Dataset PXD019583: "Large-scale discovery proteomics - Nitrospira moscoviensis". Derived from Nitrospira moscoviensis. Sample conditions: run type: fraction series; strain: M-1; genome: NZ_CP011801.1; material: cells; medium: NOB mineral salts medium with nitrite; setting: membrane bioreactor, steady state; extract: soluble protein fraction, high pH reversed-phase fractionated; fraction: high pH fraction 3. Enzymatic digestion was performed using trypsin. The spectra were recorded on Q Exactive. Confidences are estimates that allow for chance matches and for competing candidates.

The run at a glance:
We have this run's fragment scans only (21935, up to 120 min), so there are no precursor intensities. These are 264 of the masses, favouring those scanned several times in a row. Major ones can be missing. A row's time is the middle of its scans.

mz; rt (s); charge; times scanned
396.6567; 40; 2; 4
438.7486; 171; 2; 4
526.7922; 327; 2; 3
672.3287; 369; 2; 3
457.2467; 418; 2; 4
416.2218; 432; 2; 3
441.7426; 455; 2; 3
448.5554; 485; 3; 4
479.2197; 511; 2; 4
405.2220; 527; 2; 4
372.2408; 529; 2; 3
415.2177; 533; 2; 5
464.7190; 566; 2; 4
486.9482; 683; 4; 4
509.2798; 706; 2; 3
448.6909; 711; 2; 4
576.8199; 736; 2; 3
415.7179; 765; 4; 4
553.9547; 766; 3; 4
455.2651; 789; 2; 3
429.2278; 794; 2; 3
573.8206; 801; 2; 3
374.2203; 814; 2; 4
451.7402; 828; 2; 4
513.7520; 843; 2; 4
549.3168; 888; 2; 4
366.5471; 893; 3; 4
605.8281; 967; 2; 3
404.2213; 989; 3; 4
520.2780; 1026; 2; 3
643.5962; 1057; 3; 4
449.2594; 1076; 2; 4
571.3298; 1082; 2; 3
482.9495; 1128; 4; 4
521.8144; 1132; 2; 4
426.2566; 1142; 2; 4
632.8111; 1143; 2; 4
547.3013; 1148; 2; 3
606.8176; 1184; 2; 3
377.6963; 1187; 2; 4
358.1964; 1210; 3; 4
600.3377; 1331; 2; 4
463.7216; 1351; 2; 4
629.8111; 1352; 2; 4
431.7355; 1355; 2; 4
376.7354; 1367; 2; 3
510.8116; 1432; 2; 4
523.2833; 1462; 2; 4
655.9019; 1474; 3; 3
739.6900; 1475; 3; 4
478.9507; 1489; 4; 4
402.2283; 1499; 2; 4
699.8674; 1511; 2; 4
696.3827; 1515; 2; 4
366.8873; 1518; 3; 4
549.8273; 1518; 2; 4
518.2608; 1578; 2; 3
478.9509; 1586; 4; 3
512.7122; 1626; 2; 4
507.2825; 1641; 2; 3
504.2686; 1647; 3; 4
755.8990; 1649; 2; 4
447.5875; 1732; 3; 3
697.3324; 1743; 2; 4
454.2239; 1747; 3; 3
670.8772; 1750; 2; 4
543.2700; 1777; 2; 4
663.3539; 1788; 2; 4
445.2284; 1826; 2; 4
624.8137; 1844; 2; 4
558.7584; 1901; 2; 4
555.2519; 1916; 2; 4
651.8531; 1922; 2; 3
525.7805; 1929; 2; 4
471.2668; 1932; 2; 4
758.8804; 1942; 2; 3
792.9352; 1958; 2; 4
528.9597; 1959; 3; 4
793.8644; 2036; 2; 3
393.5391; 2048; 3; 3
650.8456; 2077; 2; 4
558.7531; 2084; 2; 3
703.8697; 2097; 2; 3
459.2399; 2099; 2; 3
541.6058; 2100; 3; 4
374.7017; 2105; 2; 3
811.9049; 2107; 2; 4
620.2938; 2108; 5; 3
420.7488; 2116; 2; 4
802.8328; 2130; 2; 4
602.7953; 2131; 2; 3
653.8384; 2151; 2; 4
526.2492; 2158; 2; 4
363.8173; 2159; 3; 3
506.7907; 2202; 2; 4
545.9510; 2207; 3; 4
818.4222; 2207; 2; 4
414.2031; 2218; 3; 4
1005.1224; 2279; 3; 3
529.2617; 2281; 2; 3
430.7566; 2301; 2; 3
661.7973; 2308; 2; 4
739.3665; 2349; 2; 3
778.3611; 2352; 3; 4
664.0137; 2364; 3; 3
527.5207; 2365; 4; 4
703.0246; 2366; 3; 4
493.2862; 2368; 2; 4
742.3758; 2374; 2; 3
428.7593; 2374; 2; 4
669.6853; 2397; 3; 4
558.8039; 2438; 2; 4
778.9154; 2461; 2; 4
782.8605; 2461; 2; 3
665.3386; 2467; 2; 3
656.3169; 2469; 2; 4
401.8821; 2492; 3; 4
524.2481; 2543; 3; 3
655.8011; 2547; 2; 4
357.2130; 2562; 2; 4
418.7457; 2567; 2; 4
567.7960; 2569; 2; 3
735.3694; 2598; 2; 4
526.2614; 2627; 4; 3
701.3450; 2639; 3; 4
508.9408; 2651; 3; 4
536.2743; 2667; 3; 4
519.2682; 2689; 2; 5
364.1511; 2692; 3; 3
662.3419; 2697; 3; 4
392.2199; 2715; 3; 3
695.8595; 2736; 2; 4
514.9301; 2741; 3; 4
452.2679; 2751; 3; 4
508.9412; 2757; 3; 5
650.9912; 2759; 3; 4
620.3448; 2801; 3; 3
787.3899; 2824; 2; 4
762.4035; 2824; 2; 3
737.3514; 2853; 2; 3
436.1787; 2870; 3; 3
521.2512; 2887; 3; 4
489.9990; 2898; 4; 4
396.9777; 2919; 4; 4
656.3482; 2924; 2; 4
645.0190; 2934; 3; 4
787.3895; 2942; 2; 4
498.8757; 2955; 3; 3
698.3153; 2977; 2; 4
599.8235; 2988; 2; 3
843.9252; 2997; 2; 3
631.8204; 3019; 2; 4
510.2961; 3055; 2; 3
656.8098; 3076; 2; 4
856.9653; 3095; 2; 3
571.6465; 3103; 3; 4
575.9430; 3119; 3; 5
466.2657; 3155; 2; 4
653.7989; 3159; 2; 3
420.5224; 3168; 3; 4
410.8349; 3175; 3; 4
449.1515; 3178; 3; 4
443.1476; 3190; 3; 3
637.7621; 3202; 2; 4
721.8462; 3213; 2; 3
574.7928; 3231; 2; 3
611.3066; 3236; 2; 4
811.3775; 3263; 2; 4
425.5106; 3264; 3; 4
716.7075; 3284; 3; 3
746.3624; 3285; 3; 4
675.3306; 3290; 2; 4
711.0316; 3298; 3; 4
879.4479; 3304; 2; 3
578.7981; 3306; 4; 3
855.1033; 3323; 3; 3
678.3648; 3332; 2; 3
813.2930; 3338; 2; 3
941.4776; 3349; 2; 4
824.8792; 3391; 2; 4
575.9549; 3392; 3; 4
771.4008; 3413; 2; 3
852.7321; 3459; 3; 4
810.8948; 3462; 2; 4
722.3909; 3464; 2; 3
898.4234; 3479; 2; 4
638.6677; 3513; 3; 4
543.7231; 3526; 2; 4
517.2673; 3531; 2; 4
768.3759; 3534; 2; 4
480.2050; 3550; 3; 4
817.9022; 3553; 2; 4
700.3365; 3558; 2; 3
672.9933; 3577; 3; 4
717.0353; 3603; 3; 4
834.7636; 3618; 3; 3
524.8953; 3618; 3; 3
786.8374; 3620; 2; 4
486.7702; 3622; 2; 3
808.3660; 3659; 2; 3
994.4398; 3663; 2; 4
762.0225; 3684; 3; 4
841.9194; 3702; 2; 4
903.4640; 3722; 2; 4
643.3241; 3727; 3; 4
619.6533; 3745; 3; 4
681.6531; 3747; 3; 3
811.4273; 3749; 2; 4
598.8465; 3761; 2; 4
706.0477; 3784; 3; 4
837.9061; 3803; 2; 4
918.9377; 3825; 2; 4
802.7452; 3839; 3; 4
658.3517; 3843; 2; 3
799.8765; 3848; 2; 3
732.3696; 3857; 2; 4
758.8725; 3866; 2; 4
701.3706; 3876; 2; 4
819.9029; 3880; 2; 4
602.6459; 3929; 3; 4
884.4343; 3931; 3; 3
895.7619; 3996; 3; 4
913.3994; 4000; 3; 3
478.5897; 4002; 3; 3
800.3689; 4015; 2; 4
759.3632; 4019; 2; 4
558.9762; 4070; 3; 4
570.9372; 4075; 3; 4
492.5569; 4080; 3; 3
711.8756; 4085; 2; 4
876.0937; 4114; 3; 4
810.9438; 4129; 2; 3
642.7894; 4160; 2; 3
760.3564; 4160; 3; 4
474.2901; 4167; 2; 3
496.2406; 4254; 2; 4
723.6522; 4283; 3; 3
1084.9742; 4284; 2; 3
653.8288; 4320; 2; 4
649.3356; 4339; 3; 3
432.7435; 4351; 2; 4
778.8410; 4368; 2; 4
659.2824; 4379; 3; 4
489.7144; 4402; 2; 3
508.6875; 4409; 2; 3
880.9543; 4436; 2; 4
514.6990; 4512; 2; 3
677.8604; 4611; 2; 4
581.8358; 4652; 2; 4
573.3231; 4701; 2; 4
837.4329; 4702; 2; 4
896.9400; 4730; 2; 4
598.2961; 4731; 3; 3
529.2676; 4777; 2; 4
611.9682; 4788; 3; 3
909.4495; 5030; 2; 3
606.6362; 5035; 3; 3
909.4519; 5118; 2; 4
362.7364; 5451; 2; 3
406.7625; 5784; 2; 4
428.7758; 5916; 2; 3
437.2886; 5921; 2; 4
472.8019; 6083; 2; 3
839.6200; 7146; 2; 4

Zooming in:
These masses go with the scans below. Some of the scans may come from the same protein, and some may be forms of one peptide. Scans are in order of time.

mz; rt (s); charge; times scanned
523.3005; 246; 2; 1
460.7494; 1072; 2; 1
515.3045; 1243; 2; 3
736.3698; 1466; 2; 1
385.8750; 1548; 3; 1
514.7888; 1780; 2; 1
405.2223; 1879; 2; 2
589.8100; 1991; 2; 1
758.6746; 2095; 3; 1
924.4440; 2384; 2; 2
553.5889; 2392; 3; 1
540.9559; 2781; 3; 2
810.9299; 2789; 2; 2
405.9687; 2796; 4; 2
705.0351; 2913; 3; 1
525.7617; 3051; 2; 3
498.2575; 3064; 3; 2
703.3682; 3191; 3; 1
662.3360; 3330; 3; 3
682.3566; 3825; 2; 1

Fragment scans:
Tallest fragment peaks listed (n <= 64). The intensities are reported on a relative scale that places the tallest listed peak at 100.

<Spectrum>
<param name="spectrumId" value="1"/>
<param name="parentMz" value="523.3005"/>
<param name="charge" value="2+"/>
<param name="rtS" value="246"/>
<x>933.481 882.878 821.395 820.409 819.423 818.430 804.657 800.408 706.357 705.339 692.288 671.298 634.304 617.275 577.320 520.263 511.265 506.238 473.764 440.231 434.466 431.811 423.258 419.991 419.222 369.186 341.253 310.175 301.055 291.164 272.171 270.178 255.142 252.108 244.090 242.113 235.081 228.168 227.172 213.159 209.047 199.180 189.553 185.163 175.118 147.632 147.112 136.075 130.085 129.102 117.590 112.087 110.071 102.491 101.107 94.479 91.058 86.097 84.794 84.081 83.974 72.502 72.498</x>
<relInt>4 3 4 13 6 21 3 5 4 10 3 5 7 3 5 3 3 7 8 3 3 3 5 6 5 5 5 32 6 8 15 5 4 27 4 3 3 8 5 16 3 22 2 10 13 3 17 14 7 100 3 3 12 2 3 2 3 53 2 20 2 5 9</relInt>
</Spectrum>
Peptide candidates:
1. VKLANTGASGK (99%)
Ions assigned:
147.112  y1
291.164  y3
419.222  y5
520.263  y6
634.304  y7
705.339  y8
818.430  y9
473.764  y10^2
228.168  b2
341.253  b3
129.102  y1-H2O
130.085  y1-NH3
617.275  y7-NH3
800.408  y9-H2O
84.081  imm(K-NH3)
86.097  imm(L/I)
101.107  imm(K)

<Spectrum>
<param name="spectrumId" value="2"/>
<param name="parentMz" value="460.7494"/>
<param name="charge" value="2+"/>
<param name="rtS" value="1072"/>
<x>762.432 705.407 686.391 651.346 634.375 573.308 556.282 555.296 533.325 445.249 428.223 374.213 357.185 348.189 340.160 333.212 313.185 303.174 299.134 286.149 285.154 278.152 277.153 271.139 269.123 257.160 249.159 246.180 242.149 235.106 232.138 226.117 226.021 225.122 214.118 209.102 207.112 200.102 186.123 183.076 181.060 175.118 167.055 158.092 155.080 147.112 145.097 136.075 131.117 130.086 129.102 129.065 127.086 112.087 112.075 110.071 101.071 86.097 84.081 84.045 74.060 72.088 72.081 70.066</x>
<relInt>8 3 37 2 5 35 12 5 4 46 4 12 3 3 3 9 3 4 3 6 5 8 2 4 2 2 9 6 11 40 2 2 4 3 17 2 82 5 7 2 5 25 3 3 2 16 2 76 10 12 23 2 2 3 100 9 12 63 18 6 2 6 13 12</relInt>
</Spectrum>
Peptide candidates:
1. AYLQAAQR (99%)
Ions assigned:
175.118  y1
303.174  y2
374.213  y3
445.249  y4
573.308  y5
686.391  y6
235.106  b2
348.189  b3
158.092  y1-NH3
286.149  y2-NH3
357.185  y3-NH3
428.223  y4-NH3
556.282  y5-NH3
207.112  a2
200.102  QA internal
242.149  LQ internal
249.159  YL-CO internal
271.139  QAA internal
277.153  YL internal
313.185  LQA internal
84.045  imm(Q-NH3)
86.097  imm(L/I)
101.071  imm(Q)
112.087  imm(R-NH3)
136.075  imm(Y)

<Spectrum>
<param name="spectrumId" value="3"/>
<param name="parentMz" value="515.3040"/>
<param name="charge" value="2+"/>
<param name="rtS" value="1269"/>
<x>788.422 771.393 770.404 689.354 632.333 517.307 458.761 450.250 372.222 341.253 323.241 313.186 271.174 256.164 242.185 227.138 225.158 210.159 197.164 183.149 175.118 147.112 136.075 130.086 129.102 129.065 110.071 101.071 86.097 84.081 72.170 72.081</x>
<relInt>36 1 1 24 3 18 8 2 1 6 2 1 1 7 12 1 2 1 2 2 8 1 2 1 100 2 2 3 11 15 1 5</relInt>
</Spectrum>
Peptide candidates:
1. LKVGDGATIR (99%)
Ions assigned:
175.118  y1
517.307  y5
632.333  y6
689.354  y7
788.422  y8
458.761  y9^2
242.185  b2
341.253  b3
271.174  y2-NH3
372.222  y3-NH3
770.404  y8-H2O
771.393  y8-NH3
450.250  y9-NH3^2
225.158  b2-NH3
323.241  b3-H2O
101.071  GA-CO internal
129.065  GA internal
72.081  imm(V)
84.081  imm(K-NH3)
86.097  imm(L/I)

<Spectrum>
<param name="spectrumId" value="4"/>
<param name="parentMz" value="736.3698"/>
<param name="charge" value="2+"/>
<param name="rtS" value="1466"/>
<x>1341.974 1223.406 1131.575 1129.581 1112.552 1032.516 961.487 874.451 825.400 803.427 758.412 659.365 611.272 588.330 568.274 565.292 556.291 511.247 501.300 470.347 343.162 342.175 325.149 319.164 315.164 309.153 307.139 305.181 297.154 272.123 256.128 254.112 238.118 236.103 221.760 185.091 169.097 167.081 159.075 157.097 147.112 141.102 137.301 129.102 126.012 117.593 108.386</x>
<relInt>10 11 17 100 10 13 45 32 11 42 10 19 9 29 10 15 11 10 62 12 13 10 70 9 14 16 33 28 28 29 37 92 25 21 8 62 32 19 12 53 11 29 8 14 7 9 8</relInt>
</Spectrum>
Peptide candidates:
1. SPSAPASAGSASPVSAK (99%)
Ions assigned:
147.112  y1
305.181  y3
501.300  y5
588.330  y6
659.365  y7
803.427  y9
874.451  y10
961.487  y11
1032.516  y12
1129.581  y13
565.292  y13^2
185.091  b2
272.123  b3
343.162  b4
511.247  b6
129.102  y1-H2O
1112.552  y13-NH3
556.291  y13-H2O^2
167.081  b2-H2O
254.112  b3-H2O
325.149  b4-H2O
157.097  a2
315.164  a4
141.102  AP-CO internal
159.075  SA internal
169.097  AP internal
238.118  PSA-H2O internal
256.128  PSA internal

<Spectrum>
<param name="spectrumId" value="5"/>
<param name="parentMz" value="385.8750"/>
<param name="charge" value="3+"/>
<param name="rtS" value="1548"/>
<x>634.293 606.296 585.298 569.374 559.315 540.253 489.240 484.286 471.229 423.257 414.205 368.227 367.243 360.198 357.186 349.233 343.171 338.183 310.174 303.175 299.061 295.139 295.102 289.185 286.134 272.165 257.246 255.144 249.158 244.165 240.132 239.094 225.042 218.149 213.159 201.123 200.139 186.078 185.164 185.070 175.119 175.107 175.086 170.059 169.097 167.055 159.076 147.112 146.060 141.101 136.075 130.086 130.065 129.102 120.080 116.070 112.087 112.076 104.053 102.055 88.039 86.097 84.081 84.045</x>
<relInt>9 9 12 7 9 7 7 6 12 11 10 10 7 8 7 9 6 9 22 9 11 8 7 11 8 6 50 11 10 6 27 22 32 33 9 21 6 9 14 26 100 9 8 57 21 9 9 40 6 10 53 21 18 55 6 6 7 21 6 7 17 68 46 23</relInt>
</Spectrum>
Peptide candidates:
1. GREQYVLYK (99%)
Ions assigned:
147.112  y1
310.174  y2
423.257  y3
343.171  b3
471.229  b4
634.293  b5
129.102  y1-H2O
130.086  y1-NH3
606.296  a5
414.205  REQ internal
84.045  imm(E-H2O)
84.081  imm(K-NH3)
86.097  imm(L/I)
102.055  imm(E)
112.087  imm(R-NH3)
136.075  imm(Y)

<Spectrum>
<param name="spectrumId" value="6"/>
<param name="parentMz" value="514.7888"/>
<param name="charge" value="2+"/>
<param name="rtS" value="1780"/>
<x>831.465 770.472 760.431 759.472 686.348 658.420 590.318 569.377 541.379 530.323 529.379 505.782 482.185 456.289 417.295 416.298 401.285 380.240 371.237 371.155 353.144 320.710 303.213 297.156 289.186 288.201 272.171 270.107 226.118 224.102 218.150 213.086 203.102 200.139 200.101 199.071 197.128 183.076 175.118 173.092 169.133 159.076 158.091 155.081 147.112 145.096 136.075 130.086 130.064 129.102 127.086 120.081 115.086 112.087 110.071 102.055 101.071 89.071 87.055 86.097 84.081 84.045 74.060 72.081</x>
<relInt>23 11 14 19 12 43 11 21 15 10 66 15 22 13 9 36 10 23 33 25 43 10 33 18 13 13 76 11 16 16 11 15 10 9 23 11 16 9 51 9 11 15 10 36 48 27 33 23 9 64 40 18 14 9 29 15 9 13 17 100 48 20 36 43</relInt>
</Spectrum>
Peptide candidates:
1. [Gln->pyro-Glu]-QSATEIIRK (99%)
Ions assigned:
147.112  y1
303.213  y2
416.298  y3
529.379  y4
658.420  y5
759.472  y6
380.240  y6^2
199.071  b2
270.107  b3
371.155  b4
129.102  y1-H2O
130.086  y1-NH3
320.710  y5-H2O^2
371.237  y6-H2O^2
353.144  b4-H2O
482.185  b5-H2O
84.045  a1
505.782  parent-H2O^2
74.060  imm(T)
84.081  imm(K-NH3)
86.097  imm(L/I)
101.071  imm(Q)
102.055  imm(E)
112.087  imm(R-NH3)

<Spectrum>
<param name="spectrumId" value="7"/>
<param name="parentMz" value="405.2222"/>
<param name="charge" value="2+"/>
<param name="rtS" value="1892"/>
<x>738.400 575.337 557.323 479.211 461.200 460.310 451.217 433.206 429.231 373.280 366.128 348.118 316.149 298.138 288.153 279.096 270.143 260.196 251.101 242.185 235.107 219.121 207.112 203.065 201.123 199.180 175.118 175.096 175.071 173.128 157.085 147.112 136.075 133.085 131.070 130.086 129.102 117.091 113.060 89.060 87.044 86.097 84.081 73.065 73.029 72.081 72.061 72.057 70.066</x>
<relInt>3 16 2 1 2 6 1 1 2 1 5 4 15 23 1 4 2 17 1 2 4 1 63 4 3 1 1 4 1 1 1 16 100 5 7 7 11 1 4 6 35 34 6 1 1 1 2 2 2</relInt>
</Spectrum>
Peptide candidates:
1. AYDSLIK (99%)
Ions assigned:
147.112  y1
260.196  y2
373.280  y3
460.310  y4
575.337  y5
738.400  y6
235.107  b2
129.102  y1-H2O
130.086  y1-NH3
242.185  y2-H2O
557.323  y5-H2O
207.112  a2
173.128  SL-CO internal
175.071  DS-CO internal
201.123  SL internal
203.065  DS internal
251.101  YD-CO internal
279.096  YD internal
298.138  DSL-H2O internal
316.149  DSL internal
348.118  YDS-H2O internal
366.128  YDS internal
429.231  DSLI internal
479.211  YDSL internal
84.081  imm(K-NH3)
86.097  imm(L/I)
136.075  imm(Y)

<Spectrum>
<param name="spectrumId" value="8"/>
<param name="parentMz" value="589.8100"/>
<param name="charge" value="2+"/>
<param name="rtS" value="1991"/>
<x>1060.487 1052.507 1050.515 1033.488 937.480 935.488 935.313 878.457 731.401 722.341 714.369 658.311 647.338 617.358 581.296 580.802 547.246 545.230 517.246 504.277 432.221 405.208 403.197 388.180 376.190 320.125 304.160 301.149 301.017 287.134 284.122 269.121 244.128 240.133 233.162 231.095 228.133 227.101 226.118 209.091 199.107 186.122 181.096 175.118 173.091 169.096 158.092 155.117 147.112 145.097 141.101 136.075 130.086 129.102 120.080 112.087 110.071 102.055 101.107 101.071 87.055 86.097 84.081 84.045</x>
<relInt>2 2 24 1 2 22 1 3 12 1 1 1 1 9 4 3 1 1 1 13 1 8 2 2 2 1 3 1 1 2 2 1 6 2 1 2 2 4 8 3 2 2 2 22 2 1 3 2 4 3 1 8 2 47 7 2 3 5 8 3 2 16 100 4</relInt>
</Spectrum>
Peptide candidates:
1. KDGFNLVTER (99%)
Ions assigned:
175.118  y1
304.160  y2
405.208  y3
504.277  y4
617.358  y5
731.401  y6
935.488  y8
1050.515  y9
244.128  b2
301.149  b3
158.092  y1-NH3
287.134  y2-NH3
388.180  y3-NH3
714.369  y6-NH3
1033.488  y9-NH3
517.246  y9-NH3^2
226.118  b2-H2O
227.101  b2-NH3
284.122  b3-NH3
545.230  b5-NH3
658.311  b6-NH3
101.107  a1
580.802  parent-H2O^2
581.296  parent-NH3^2
228.133  NL internal
231.095  TE internal
320.125  DGF internal
432.221  GFNL internal
84.045  imm(E-H2O)
84.081  imm(K-NH3)
86.097  imm(L/I)
87.055  imm(N)
102.055  imm(E)
112.087  imm(R-NH3)
120.080  imm(F)

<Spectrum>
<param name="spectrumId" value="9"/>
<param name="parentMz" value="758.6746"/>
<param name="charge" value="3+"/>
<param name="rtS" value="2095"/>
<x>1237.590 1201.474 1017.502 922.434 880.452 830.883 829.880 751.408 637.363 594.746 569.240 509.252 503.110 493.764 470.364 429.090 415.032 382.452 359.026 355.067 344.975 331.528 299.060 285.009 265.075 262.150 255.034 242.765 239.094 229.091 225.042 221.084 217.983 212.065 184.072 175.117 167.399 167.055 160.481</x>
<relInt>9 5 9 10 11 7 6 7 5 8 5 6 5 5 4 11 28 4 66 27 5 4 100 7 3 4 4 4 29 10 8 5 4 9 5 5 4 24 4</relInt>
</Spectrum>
Peptide candidates:
1. NNSDGKGNSYGYHENYLVSR (99%)
Ions assigned:
175.117  y1
262.150  y2
637.363  y5
751.408  y6
880.452  y7
1017.502  y8
509.252  y8^2
1237.590  y10
829.880  y14^2
922.434  y16^2
229.091  b2
212.065  b2-NH3

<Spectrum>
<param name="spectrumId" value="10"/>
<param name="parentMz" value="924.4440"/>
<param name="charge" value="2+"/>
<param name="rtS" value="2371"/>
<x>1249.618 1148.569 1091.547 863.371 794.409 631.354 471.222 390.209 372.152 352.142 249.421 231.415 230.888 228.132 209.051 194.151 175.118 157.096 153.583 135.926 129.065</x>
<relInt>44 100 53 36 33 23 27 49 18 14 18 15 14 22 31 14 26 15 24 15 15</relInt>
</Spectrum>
Peptide candidates:
1. VGAENQTGPAEYQISQR (99%)
Ions assigned:
175.118  y1
390.209  y3
631.354  y5
794.409  y6
1091.547  y9
1148.569  y10
1249.618  y11
157.096  b2
228.132  b3
471.222  b5
129.065  GA internal
372.152  ENQ internal

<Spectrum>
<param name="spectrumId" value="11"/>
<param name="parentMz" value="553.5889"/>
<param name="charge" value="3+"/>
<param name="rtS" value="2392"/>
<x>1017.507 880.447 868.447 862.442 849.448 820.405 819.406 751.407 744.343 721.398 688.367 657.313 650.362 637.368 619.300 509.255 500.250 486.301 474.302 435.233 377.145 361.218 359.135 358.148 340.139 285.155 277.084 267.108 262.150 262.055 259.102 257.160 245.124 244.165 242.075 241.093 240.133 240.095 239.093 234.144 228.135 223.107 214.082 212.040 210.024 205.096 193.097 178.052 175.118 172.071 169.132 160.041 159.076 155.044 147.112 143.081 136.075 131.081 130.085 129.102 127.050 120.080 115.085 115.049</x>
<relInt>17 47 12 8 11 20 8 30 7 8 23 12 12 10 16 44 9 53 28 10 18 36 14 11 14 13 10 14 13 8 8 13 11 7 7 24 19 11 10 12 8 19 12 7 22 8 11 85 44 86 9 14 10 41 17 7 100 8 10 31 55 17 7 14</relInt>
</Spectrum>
Compared with scan 9, the neutral mass is about 615.26 Da lighter. Recurring here: that scan's y1, y2, y5, y6, y7, y8 and y8^2.
Peptide candidates:
1. GNSYGYHENYLVSR (99%)
Ions assigned:
175.118  y1
262.150  y2
361.218  y3
474.302  y4
637.368  y5
751.407  y6
880.447  y7
1017.507  y8
509.255  y8^2
619.300  y10^2
744.343  y12^2
172.071  b2
259.102  b3
245.124  y2-NH3
862.442  y7-H2O
500.250  y8-H2O^2
155.044  b2-NH3
241.093  b3-H2O
242.075  b3-NH3
267.108  HE internal
358.148  GYH internal
136.075  imm(Y)

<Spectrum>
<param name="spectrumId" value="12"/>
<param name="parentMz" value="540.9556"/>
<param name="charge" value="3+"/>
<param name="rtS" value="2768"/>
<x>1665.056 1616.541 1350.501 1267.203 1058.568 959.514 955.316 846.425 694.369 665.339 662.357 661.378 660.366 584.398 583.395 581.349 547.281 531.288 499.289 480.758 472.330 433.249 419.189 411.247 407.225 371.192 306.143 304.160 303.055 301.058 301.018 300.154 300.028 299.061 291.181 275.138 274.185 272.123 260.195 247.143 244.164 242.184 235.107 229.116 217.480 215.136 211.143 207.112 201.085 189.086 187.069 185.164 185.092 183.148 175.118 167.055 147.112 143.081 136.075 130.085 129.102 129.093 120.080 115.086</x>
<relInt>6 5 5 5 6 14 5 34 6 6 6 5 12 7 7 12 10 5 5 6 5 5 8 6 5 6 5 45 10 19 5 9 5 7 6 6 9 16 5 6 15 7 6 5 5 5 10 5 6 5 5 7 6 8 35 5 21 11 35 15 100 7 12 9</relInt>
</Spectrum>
Peptide candidates:
1. KYAAEVLGELKDER (99%)
Ions assigned:
175.118  y1
304.160  y2
419.189  y3
547.281  y4
660.366  y5
846.425  y7
959.514  y8
1058.568  y9
662.357  b6
275.138  b2-NH3
272.123  AAE internal
300.154  AEV internal
306.143  YAA internal
371.192  AAEV internal
136.075  imm(Y)

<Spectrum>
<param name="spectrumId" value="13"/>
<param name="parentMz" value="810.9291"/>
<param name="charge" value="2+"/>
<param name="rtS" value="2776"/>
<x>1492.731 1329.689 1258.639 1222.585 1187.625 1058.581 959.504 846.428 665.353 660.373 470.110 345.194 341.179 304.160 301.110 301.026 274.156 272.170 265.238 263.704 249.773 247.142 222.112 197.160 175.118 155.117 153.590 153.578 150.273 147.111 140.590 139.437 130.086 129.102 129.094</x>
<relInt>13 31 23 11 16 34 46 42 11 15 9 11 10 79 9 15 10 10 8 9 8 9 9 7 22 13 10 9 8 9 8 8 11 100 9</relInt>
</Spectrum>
The same neutral mass as scan 12, at another charge and at about the same time. The peaks in common include that scan's y1, y2, y5, y7, y8 and y9.
Peptide candidates:
1. KYAAEVLGELKDER (99%)
Ions assigned:
175.118  y1
304.160  y2
660.373  y5
846.428  y7
959.504  y8
1058.581  y9
1187.625  y10
1258.639  y11
1329.689  y12
665.353  y12^2
1492.731  y13
274.156  b2-H2O
345.194  b3-H2O

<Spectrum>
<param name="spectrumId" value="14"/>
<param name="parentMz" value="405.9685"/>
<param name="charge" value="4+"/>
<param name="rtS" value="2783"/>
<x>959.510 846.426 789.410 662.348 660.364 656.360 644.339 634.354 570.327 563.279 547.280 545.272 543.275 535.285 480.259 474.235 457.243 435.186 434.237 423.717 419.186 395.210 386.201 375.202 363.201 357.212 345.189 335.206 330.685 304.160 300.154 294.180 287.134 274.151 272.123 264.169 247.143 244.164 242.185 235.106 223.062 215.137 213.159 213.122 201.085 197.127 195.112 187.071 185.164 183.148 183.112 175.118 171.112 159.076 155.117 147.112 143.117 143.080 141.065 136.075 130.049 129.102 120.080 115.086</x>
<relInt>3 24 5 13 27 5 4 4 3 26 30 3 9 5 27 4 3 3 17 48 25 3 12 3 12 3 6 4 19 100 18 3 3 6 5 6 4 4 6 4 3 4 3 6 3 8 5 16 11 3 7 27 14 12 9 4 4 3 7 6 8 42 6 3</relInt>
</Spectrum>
The same neutral mass as scan 12, at another charge and at about the same time. The peaks in common include scan 12's b6, y1, y2, y3, y4, y5, y7 and y8.
Peptide candidates:
1. KYAAEVLGELKDER (99%)
Ions assigned:
175.118  y1
304.160  y2
419.186  y3
547.280  y4
660.364  y5
330.685  y5^2
789.410  y6
395.210  y6^2
846.426  y7
423.717  y7^2
959.510  y8
480.259  y8^2
363.201  b3
434.237  b4
563.279  b5
662.348  b6
287.134  y2-NH3
386.201  y6-H2O^2
274.151  b2-H2O
345.189  b3-H2O
545.272  b5-H2O
644.339  b6-H2O
264.169  a2
335.206  a3
535.285  a5
634.354  a6
115.086  AA-CO internal
143.080  AA internal
143.117  LG-CO internal
159.076  GE-CO internal
171.112  LG internal
185.164  VL-CO internal
187.071  GE internal
201.085  AE internal
213.159  VL internal
235.106  YA internal
242.185  LK internal
272.123  AAE internal
300.154  AEV internal
357.212  LKD internal
435.186  YAAE internal
136.075  imm(Y)

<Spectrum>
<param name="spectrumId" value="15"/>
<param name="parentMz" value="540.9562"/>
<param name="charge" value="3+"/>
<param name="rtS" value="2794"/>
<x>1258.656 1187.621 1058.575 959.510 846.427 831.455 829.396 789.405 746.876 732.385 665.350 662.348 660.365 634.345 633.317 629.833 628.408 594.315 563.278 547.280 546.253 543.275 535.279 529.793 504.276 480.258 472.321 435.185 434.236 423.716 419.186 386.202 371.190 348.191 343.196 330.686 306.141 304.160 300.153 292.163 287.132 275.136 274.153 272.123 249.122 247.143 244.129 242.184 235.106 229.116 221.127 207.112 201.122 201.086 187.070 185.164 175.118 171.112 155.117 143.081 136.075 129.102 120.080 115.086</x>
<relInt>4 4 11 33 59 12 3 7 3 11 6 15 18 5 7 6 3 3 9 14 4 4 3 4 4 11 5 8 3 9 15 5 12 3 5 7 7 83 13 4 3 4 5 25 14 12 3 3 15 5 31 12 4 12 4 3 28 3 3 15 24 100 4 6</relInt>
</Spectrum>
Same precursor as scan 12 and at about the same time. Shared peaks include that scan's y1, y2, y3, y4, y5, y7, y8 and y9.
Peptide candidates:
1. KYAAEVLGELKDER (99%)
Ions assigned:
175.118  y1
304.160  y2
419.186  y3
547.280  y4
660.365  y5
330.686  y5^2
789.405  y6
846.427  y7
423.716  y7^2
959.510  y8
480.258  y8^2
1058.575  y9
529.793  y9^2
1187.621  y10
594.315  y10^2
1258.656  y11
629.833  y11^2
665.350  y12^2
746.876  y13^2
292.163  b2
434.236  b4
563.278  b5
662.348  b6
287.132  y2-NH3
386.202  y6-H2O^2
829.396  y7-NH3
274.153  b2-H2O
275.136  b2-NH3
546.253  b5-NH3
535.279  parent-NH3^3
115.086  AA-CO internal
143.081  AA internal
171.112  LG internal
187.070  GE internal
201.086  AE internal
201.122  EV-CO internal
207.112  YA-CO internal
229.116  EV internal
235.106  YA internal
242.184  LK internal
244.129  KD internal
272.123  AAE internal
300.153  AEV internal
306.141  YAA internal
371.190  AAEV internal
435.185  YAAE internal
136.075  imm(Y)
Probable second peptide in the scan: TFVVESIER, charge 2, m/z 540.29; its peaks: b2 249.122, b3 348.191, y4 504.276, y5 633.317, y6 732.385, y7 831.455

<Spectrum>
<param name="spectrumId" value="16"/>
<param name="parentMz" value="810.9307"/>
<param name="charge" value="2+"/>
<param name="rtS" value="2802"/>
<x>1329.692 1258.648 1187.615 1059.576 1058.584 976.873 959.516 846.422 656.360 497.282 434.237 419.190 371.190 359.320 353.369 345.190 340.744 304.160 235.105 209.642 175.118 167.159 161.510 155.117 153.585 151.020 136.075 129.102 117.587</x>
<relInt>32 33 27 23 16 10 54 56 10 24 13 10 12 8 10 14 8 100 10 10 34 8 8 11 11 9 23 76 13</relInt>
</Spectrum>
The same neutral mass as scan 15, at another charge and at about the same time. The peaks in common include scan 15's y1, y2, y3, y7, y8, y9, y10 and y11.
Peptide candidates:
1. KYAAEVLGELKDER (99%)
Ions assigned:
175.118  y1
304.160  y2
419.190  y3
846.422  y7
959.516  y8
1058.584  y9
1187.615  y10
1258.648  y11
1329.692  y12
434.237  b4
656.360  y12-H2O^2
345.190  b3-H2O
235.105  YA internal
371.190  AAEV internal
136.075  imm(Y)

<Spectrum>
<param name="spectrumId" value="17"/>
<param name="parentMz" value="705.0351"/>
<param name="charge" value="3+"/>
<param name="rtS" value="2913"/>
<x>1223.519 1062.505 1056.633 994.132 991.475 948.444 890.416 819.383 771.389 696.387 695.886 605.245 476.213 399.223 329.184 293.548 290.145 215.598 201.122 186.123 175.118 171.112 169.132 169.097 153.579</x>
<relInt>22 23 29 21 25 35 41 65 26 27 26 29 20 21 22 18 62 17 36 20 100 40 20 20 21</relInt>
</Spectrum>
Peptide candidates:
1. KIGKPAVEPMATALTEADDR (90%)
Ions assigned:
175.118  y1
290.145  y2
476.213  y4
605.245  y5
819.383  y7
890.416  y8
991.475  y9
1062.505  y10
695.886  b14-NH3^2
169.097  PA internal
171.112  IG internal
186.123  GK internal
696.387  b14-NH3^2 isotope

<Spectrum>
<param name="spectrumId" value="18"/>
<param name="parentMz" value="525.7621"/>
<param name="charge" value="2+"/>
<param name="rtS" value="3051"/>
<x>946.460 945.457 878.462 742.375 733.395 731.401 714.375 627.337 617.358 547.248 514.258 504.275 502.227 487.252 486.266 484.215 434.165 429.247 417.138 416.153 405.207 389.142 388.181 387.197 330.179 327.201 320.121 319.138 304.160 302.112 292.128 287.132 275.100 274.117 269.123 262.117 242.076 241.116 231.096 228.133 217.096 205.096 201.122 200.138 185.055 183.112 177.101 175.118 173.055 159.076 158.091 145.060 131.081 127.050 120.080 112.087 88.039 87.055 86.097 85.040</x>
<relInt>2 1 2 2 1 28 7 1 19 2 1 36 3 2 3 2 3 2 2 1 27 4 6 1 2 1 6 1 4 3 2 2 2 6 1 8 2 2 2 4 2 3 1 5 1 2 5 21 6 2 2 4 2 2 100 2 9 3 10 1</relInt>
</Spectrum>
Against scan 8, the neutral mass is about 128.10 Da lighter. Recurring here: that scan's y1, y2, y3, y4, y5 and y6. Moved by the same mass: that scan's b3 to 173.055 (b2 here).
Peptide candidates:
1. DGFNLVTER (99%)
Ions assigned:
175.118  y1
304.160  y2
405.207  y3
504.275  y4
617.358  y5
731.401  y6
878.462  y7
173.055  b2
320.121  b3
434.165  b4
547.248  b5
158.091  y1-NH3
287.132  y2-NH3
387.197  y3-H2O
388.181  y3-NH3
486.266  y4-H2O
487.252  y4-NH3
714.375  y6-NH3
302.112  b3-H2O
416.153  b4-H2O
417.138  b4-NH3
88.039  a1
145.060  a2
292.128  a3
177.101  GF-CO internal
183.112  VT-H2O internal
200.138  NL-CO internal
201.122  VT internal
205.096  GF internal
228.133  NL internal
231.096  TE internal
262.117  FN internal
319.138  GFN internal
327.201  NLV internal
86.097  imm(L/I)
87.055  imm(N)
112.087  imm(R-NH3)
120.080  imm(F)

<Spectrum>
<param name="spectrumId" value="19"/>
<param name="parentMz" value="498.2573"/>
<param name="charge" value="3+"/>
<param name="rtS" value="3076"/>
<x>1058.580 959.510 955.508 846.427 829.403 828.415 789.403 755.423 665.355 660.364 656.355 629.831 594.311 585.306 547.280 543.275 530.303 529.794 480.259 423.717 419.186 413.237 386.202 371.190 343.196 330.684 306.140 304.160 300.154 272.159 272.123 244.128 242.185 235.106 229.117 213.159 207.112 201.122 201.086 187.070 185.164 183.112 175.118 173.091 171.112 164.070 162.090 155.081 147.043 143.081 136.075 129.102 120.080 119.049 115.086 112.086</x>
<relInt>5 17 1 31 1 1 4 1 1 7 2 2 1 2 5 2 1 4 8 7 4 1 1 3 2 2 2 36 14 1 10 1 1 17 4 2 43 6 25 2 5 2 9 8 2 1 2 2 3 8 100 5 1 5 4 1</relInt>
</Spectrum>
Against scan 13, the neutral mass is about 128.09 Da lighter. Recurring here: that scan's y1, y2, y5, y7, y8, y9 and y12^2.
Peptide candidates:
1. YAAEVLGELKDER (99%)
Ions assigned:
175.118  y1
304.160  y2
419.186  y3
547.280  y4
660.364  y5
330.684  y5^2
789.403  y6
846.427  y7
423.717  y7^2
959.510  y8
480.259  y8^2
1058.580  y9
529.794  y9^2
594.311  y10^2
629.831  y11^2
665.355  y12^2
235.106  b2
306.140  b3
386.202  y6-H2O^2
828.415  y7-H2O
829.403  y7-NH3
585.306  y10-H2O^2
207.112  a2
115.086  AA-CO internal
143.081  AA internal
171.112  LG internal
173.091  AE-CO internal
185.164  VL-CO internal
187.070  GE internal
201.086  AE internal
201.122  EV-CO internal
213.159  VL internal
229.117  EV internal
242.185  LK internal
244.128  KD internal
272.123  AAE internal
300.154  AEV internal
371.190  AAEV internal
413.237  AEVL internal
112.086  imm(R-NH3)
136.075  imm(Y)

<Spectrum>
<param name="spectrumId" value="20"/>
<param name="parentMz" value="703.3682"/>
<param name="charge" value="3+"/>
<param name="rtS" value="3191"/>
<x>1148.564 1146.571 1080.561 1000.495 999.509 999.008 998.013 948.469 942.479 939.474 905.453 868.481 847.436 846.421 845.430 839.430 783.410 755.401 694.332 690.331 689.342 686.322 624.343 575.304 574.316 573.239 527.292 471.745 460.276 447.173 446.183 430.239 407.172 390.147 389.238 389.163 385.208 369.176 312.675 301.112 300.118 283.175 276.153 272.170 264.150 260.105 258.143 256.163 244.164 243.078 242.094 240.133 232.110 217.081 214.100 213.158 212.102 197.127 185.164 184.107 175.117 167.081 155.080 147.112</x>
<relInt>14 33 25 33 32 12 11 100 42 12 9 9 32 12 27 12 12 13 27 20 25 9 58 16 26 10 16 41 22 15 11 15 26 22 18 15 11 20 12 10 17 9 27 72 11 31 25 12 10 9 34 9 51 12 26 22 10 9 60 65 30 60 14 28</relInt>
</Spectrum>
Peptide candidates:
1. IVSDQEIERAELTPPPGTR (90%)
Ions assigned:
175.117  y1
430.239  y4
527.292  y5
264.150  y5^2
624.343  y6
312.675  y6^2
783.410  y14^2
847.436  y15^2
948.469  y17^2
998.013  y18^2
213.158  b2
939.474  y17-H2O^2
185.164  a2

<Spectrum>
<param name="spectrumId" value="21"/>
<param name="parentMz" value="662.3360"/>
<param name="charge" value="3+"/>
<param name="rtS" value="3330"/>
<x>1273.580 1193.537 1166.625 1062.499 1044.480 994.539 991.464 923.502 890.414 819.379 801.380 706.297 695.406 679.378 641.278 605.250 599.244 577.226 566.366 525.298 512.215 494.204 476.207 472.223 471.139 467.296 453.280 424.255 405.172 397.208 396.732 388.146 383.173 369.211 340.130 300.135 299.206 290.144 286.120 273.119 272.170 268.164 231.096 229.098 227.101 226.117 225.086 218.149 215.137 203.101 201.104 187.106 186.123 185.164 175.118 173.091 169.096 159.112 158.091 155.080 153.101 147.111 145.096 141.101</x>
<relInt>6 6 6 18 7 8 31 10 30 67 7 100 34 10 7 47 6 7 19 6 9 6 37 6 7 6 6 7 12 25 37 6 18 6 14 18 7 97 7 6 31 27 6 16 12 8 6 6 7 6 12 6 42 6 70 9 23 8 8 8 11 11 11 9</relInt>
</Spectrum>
Against scan 17, the neutral mass is about 128.10 Da lighter. Recurring here: that scan's y1, y2, y4, y5, y7, y8, y9 and y10.
Peptide candidates:
1. IGKPAVEPMATALTEADDR (99%)
Ions assigned:
175.118  y1
290.144  y2
405.172  y3
476.207  y4
605.250  y5
706.297  y6
819.379  y7
890.414  y8
991.464  y9
1062.499  y10
1193.537  y11
299.206  b3
467.296  b5
566.366  b6
695.406  b7
396.732  b8^2
923.502  b9
994.539  b10
1166.625  b12
158.091  y1-NH3
273.119  y2-NH3
388.146  y3-NH3
1044.480  y10-H2O
153.101  b2-H2O
141.101  b3-H2O^2
145.096  AT-CO internal
155.080  AT-H2O internal
169.096  PA internal
173.091  AT internal
186.123  GK internal
201.104  PM-CO internal
203.101  TE-CO internal
215.137  LT internal
227.101  EP internal
229.098  PM internal
231.096  TE internal
268.164  PAV internal
300.135  PMA internal
397.208  PAVE internal
472.223  PMATA internal

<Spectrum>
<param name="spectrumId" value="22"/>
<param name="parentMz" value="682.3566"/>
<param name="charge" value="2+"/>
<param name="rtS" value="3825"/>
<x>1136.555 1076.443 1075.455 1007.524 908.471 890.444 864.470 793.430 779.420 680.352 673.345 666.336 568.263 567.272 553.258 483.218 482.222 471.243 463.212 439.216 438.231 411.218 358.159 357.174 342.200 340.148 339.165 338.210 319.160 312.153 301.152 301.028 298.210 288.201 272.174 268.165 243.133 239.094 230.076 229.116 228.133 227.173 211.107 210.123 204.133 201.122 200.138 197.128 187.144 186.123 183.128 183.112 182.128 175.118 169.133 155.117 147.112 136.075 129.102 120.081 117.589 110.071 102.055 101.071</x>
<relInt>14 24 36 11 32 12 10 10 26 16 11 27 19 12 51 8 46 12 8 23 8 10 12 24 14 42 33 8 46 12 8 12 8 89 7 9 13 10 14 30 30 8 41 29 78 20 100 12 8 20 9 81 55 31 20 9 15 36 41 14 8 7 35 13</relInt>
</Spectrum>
Peptide candidates:
1. QVEVELLAYDGK (99%)
Ions assigned:
147.112  y1
204.133  y2
319.160  y3
482.222  y4
553.258  y5
666.336  y6
779.420  y7
908.471  y8
1007.524  y9
228.133  b2
357.174  b3
129.102  y1-H2O
186.123  y2-H2O
301.152  y3-H2O
210.123  b2-H2O
211.107  b2-NH3
339.165  b3-H2O
340.148  b3-NH3
438.231  b4-H2O
439.216  b4-NH3
567.272  b5-H2O
568.263  b5-NH3
680.352  b6-H2O
864.470  b8-H2O
101.071  a1
200.138  a2
673.345  parent-H2O^2
201.122  VE-CO internal
227.173  LL internal
229.116  VE internal
243.133  EL internal
298.210  LLA internal
342.200  VEL internal
358.159  EVE internal
471.243  EVEL internal
102.055  imm(E)
136.075  imm(Y)

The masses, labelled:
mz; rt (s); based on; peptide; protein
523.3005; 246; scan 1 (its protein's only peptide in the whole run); VKLANTGASGK; Transcriptional regulator (A0A0K2GHS5) (rests on one peptide)
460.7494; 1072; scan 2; AYLQAAQR; dop
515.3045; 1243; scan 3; LKVGDGATIR; HEAT repeat domain-containing protein (A0A0K2GJ17)
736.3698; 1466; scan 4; SPSAPASAGSASPVSAK; TonB C-terminal domain-containing protein (A0A0K2GJ92)
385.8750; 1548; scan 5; GREQYVLYK; dop
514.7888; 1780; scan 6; [Gln->pyro-Glu]-QSATEIIRK; HEAT repeat domain-containing protein (A0A0K2GJ17)
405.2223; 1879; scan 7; AYDSLIK; HEAT repeat domain-containing protein (A0A0K2GJ17)
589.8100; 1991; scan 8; KDGFNLVTER; HEAT repeat domain-containing protein (A0A0K2GJ17)
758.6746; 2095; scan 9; NNSDGKGNSYGYHENYLVSR; dop
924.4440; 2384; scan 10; VGAENQTGPAEYQISQR; dop
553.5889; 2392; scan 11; GNSYGYHENYLVSR; dop
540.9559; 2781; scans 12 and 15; KYAAEVLGELKDER; HEAT repeat domain-containing protein (A0A0K2GJ17)
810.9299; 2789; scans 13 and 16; KYAAEVLGELKDER; HEAT repeat domain-containing protein (A0A0K2GJ17)
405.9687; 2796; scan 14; KYAAEVLGELKDER; HEAT repeat domain-containing protein (A0A0K2GJ17)
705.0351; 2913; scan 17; KIGKPAVEPMATALTEADDR; HEAT repeat domain-containing protein (A0A0K2GJ17)
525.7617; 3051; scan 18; DGFNLVTER; HEAT repeat domain-containing protein (A0A0K2GJ17)
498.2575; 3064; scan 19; YAAEVLGELKDER; HEAT repeat domain-containing protein (A0A0K2GJ17)
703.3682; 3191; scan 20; IVSDQEIERAELTPPPGTR; dop
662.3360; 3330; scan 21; IGKPAVEPMATALTEADDR; HEAT repeat domain-containing protein (A0A0K2GJ17)
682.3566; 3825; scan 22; QVEVELLAYDGK; HEAT repeat domain-containing protein (A0A0K2GJ17)

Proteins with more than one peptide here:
- Scans 2, 5, 9, 10, 11 and 20: 6 peptides of Pup deamidase/depupylase (dop, A0A0K2GGI6). These scans cover residues 137-165, 192-208, 318-325 and 415-433 of its 500 residues.
- Scans 3, 6, 7, 8, 12, 13, 14, 15, 16, 17, 18, 19, 21 and 22: 10 peptides of HEAT repeat domain-containing protein (NITMOv2_4495, A0A0K2GJ17). These scans cover residues 20-29, 39-50, 67-76, 117-130, 150-156 and 178-205 of its 235 residues.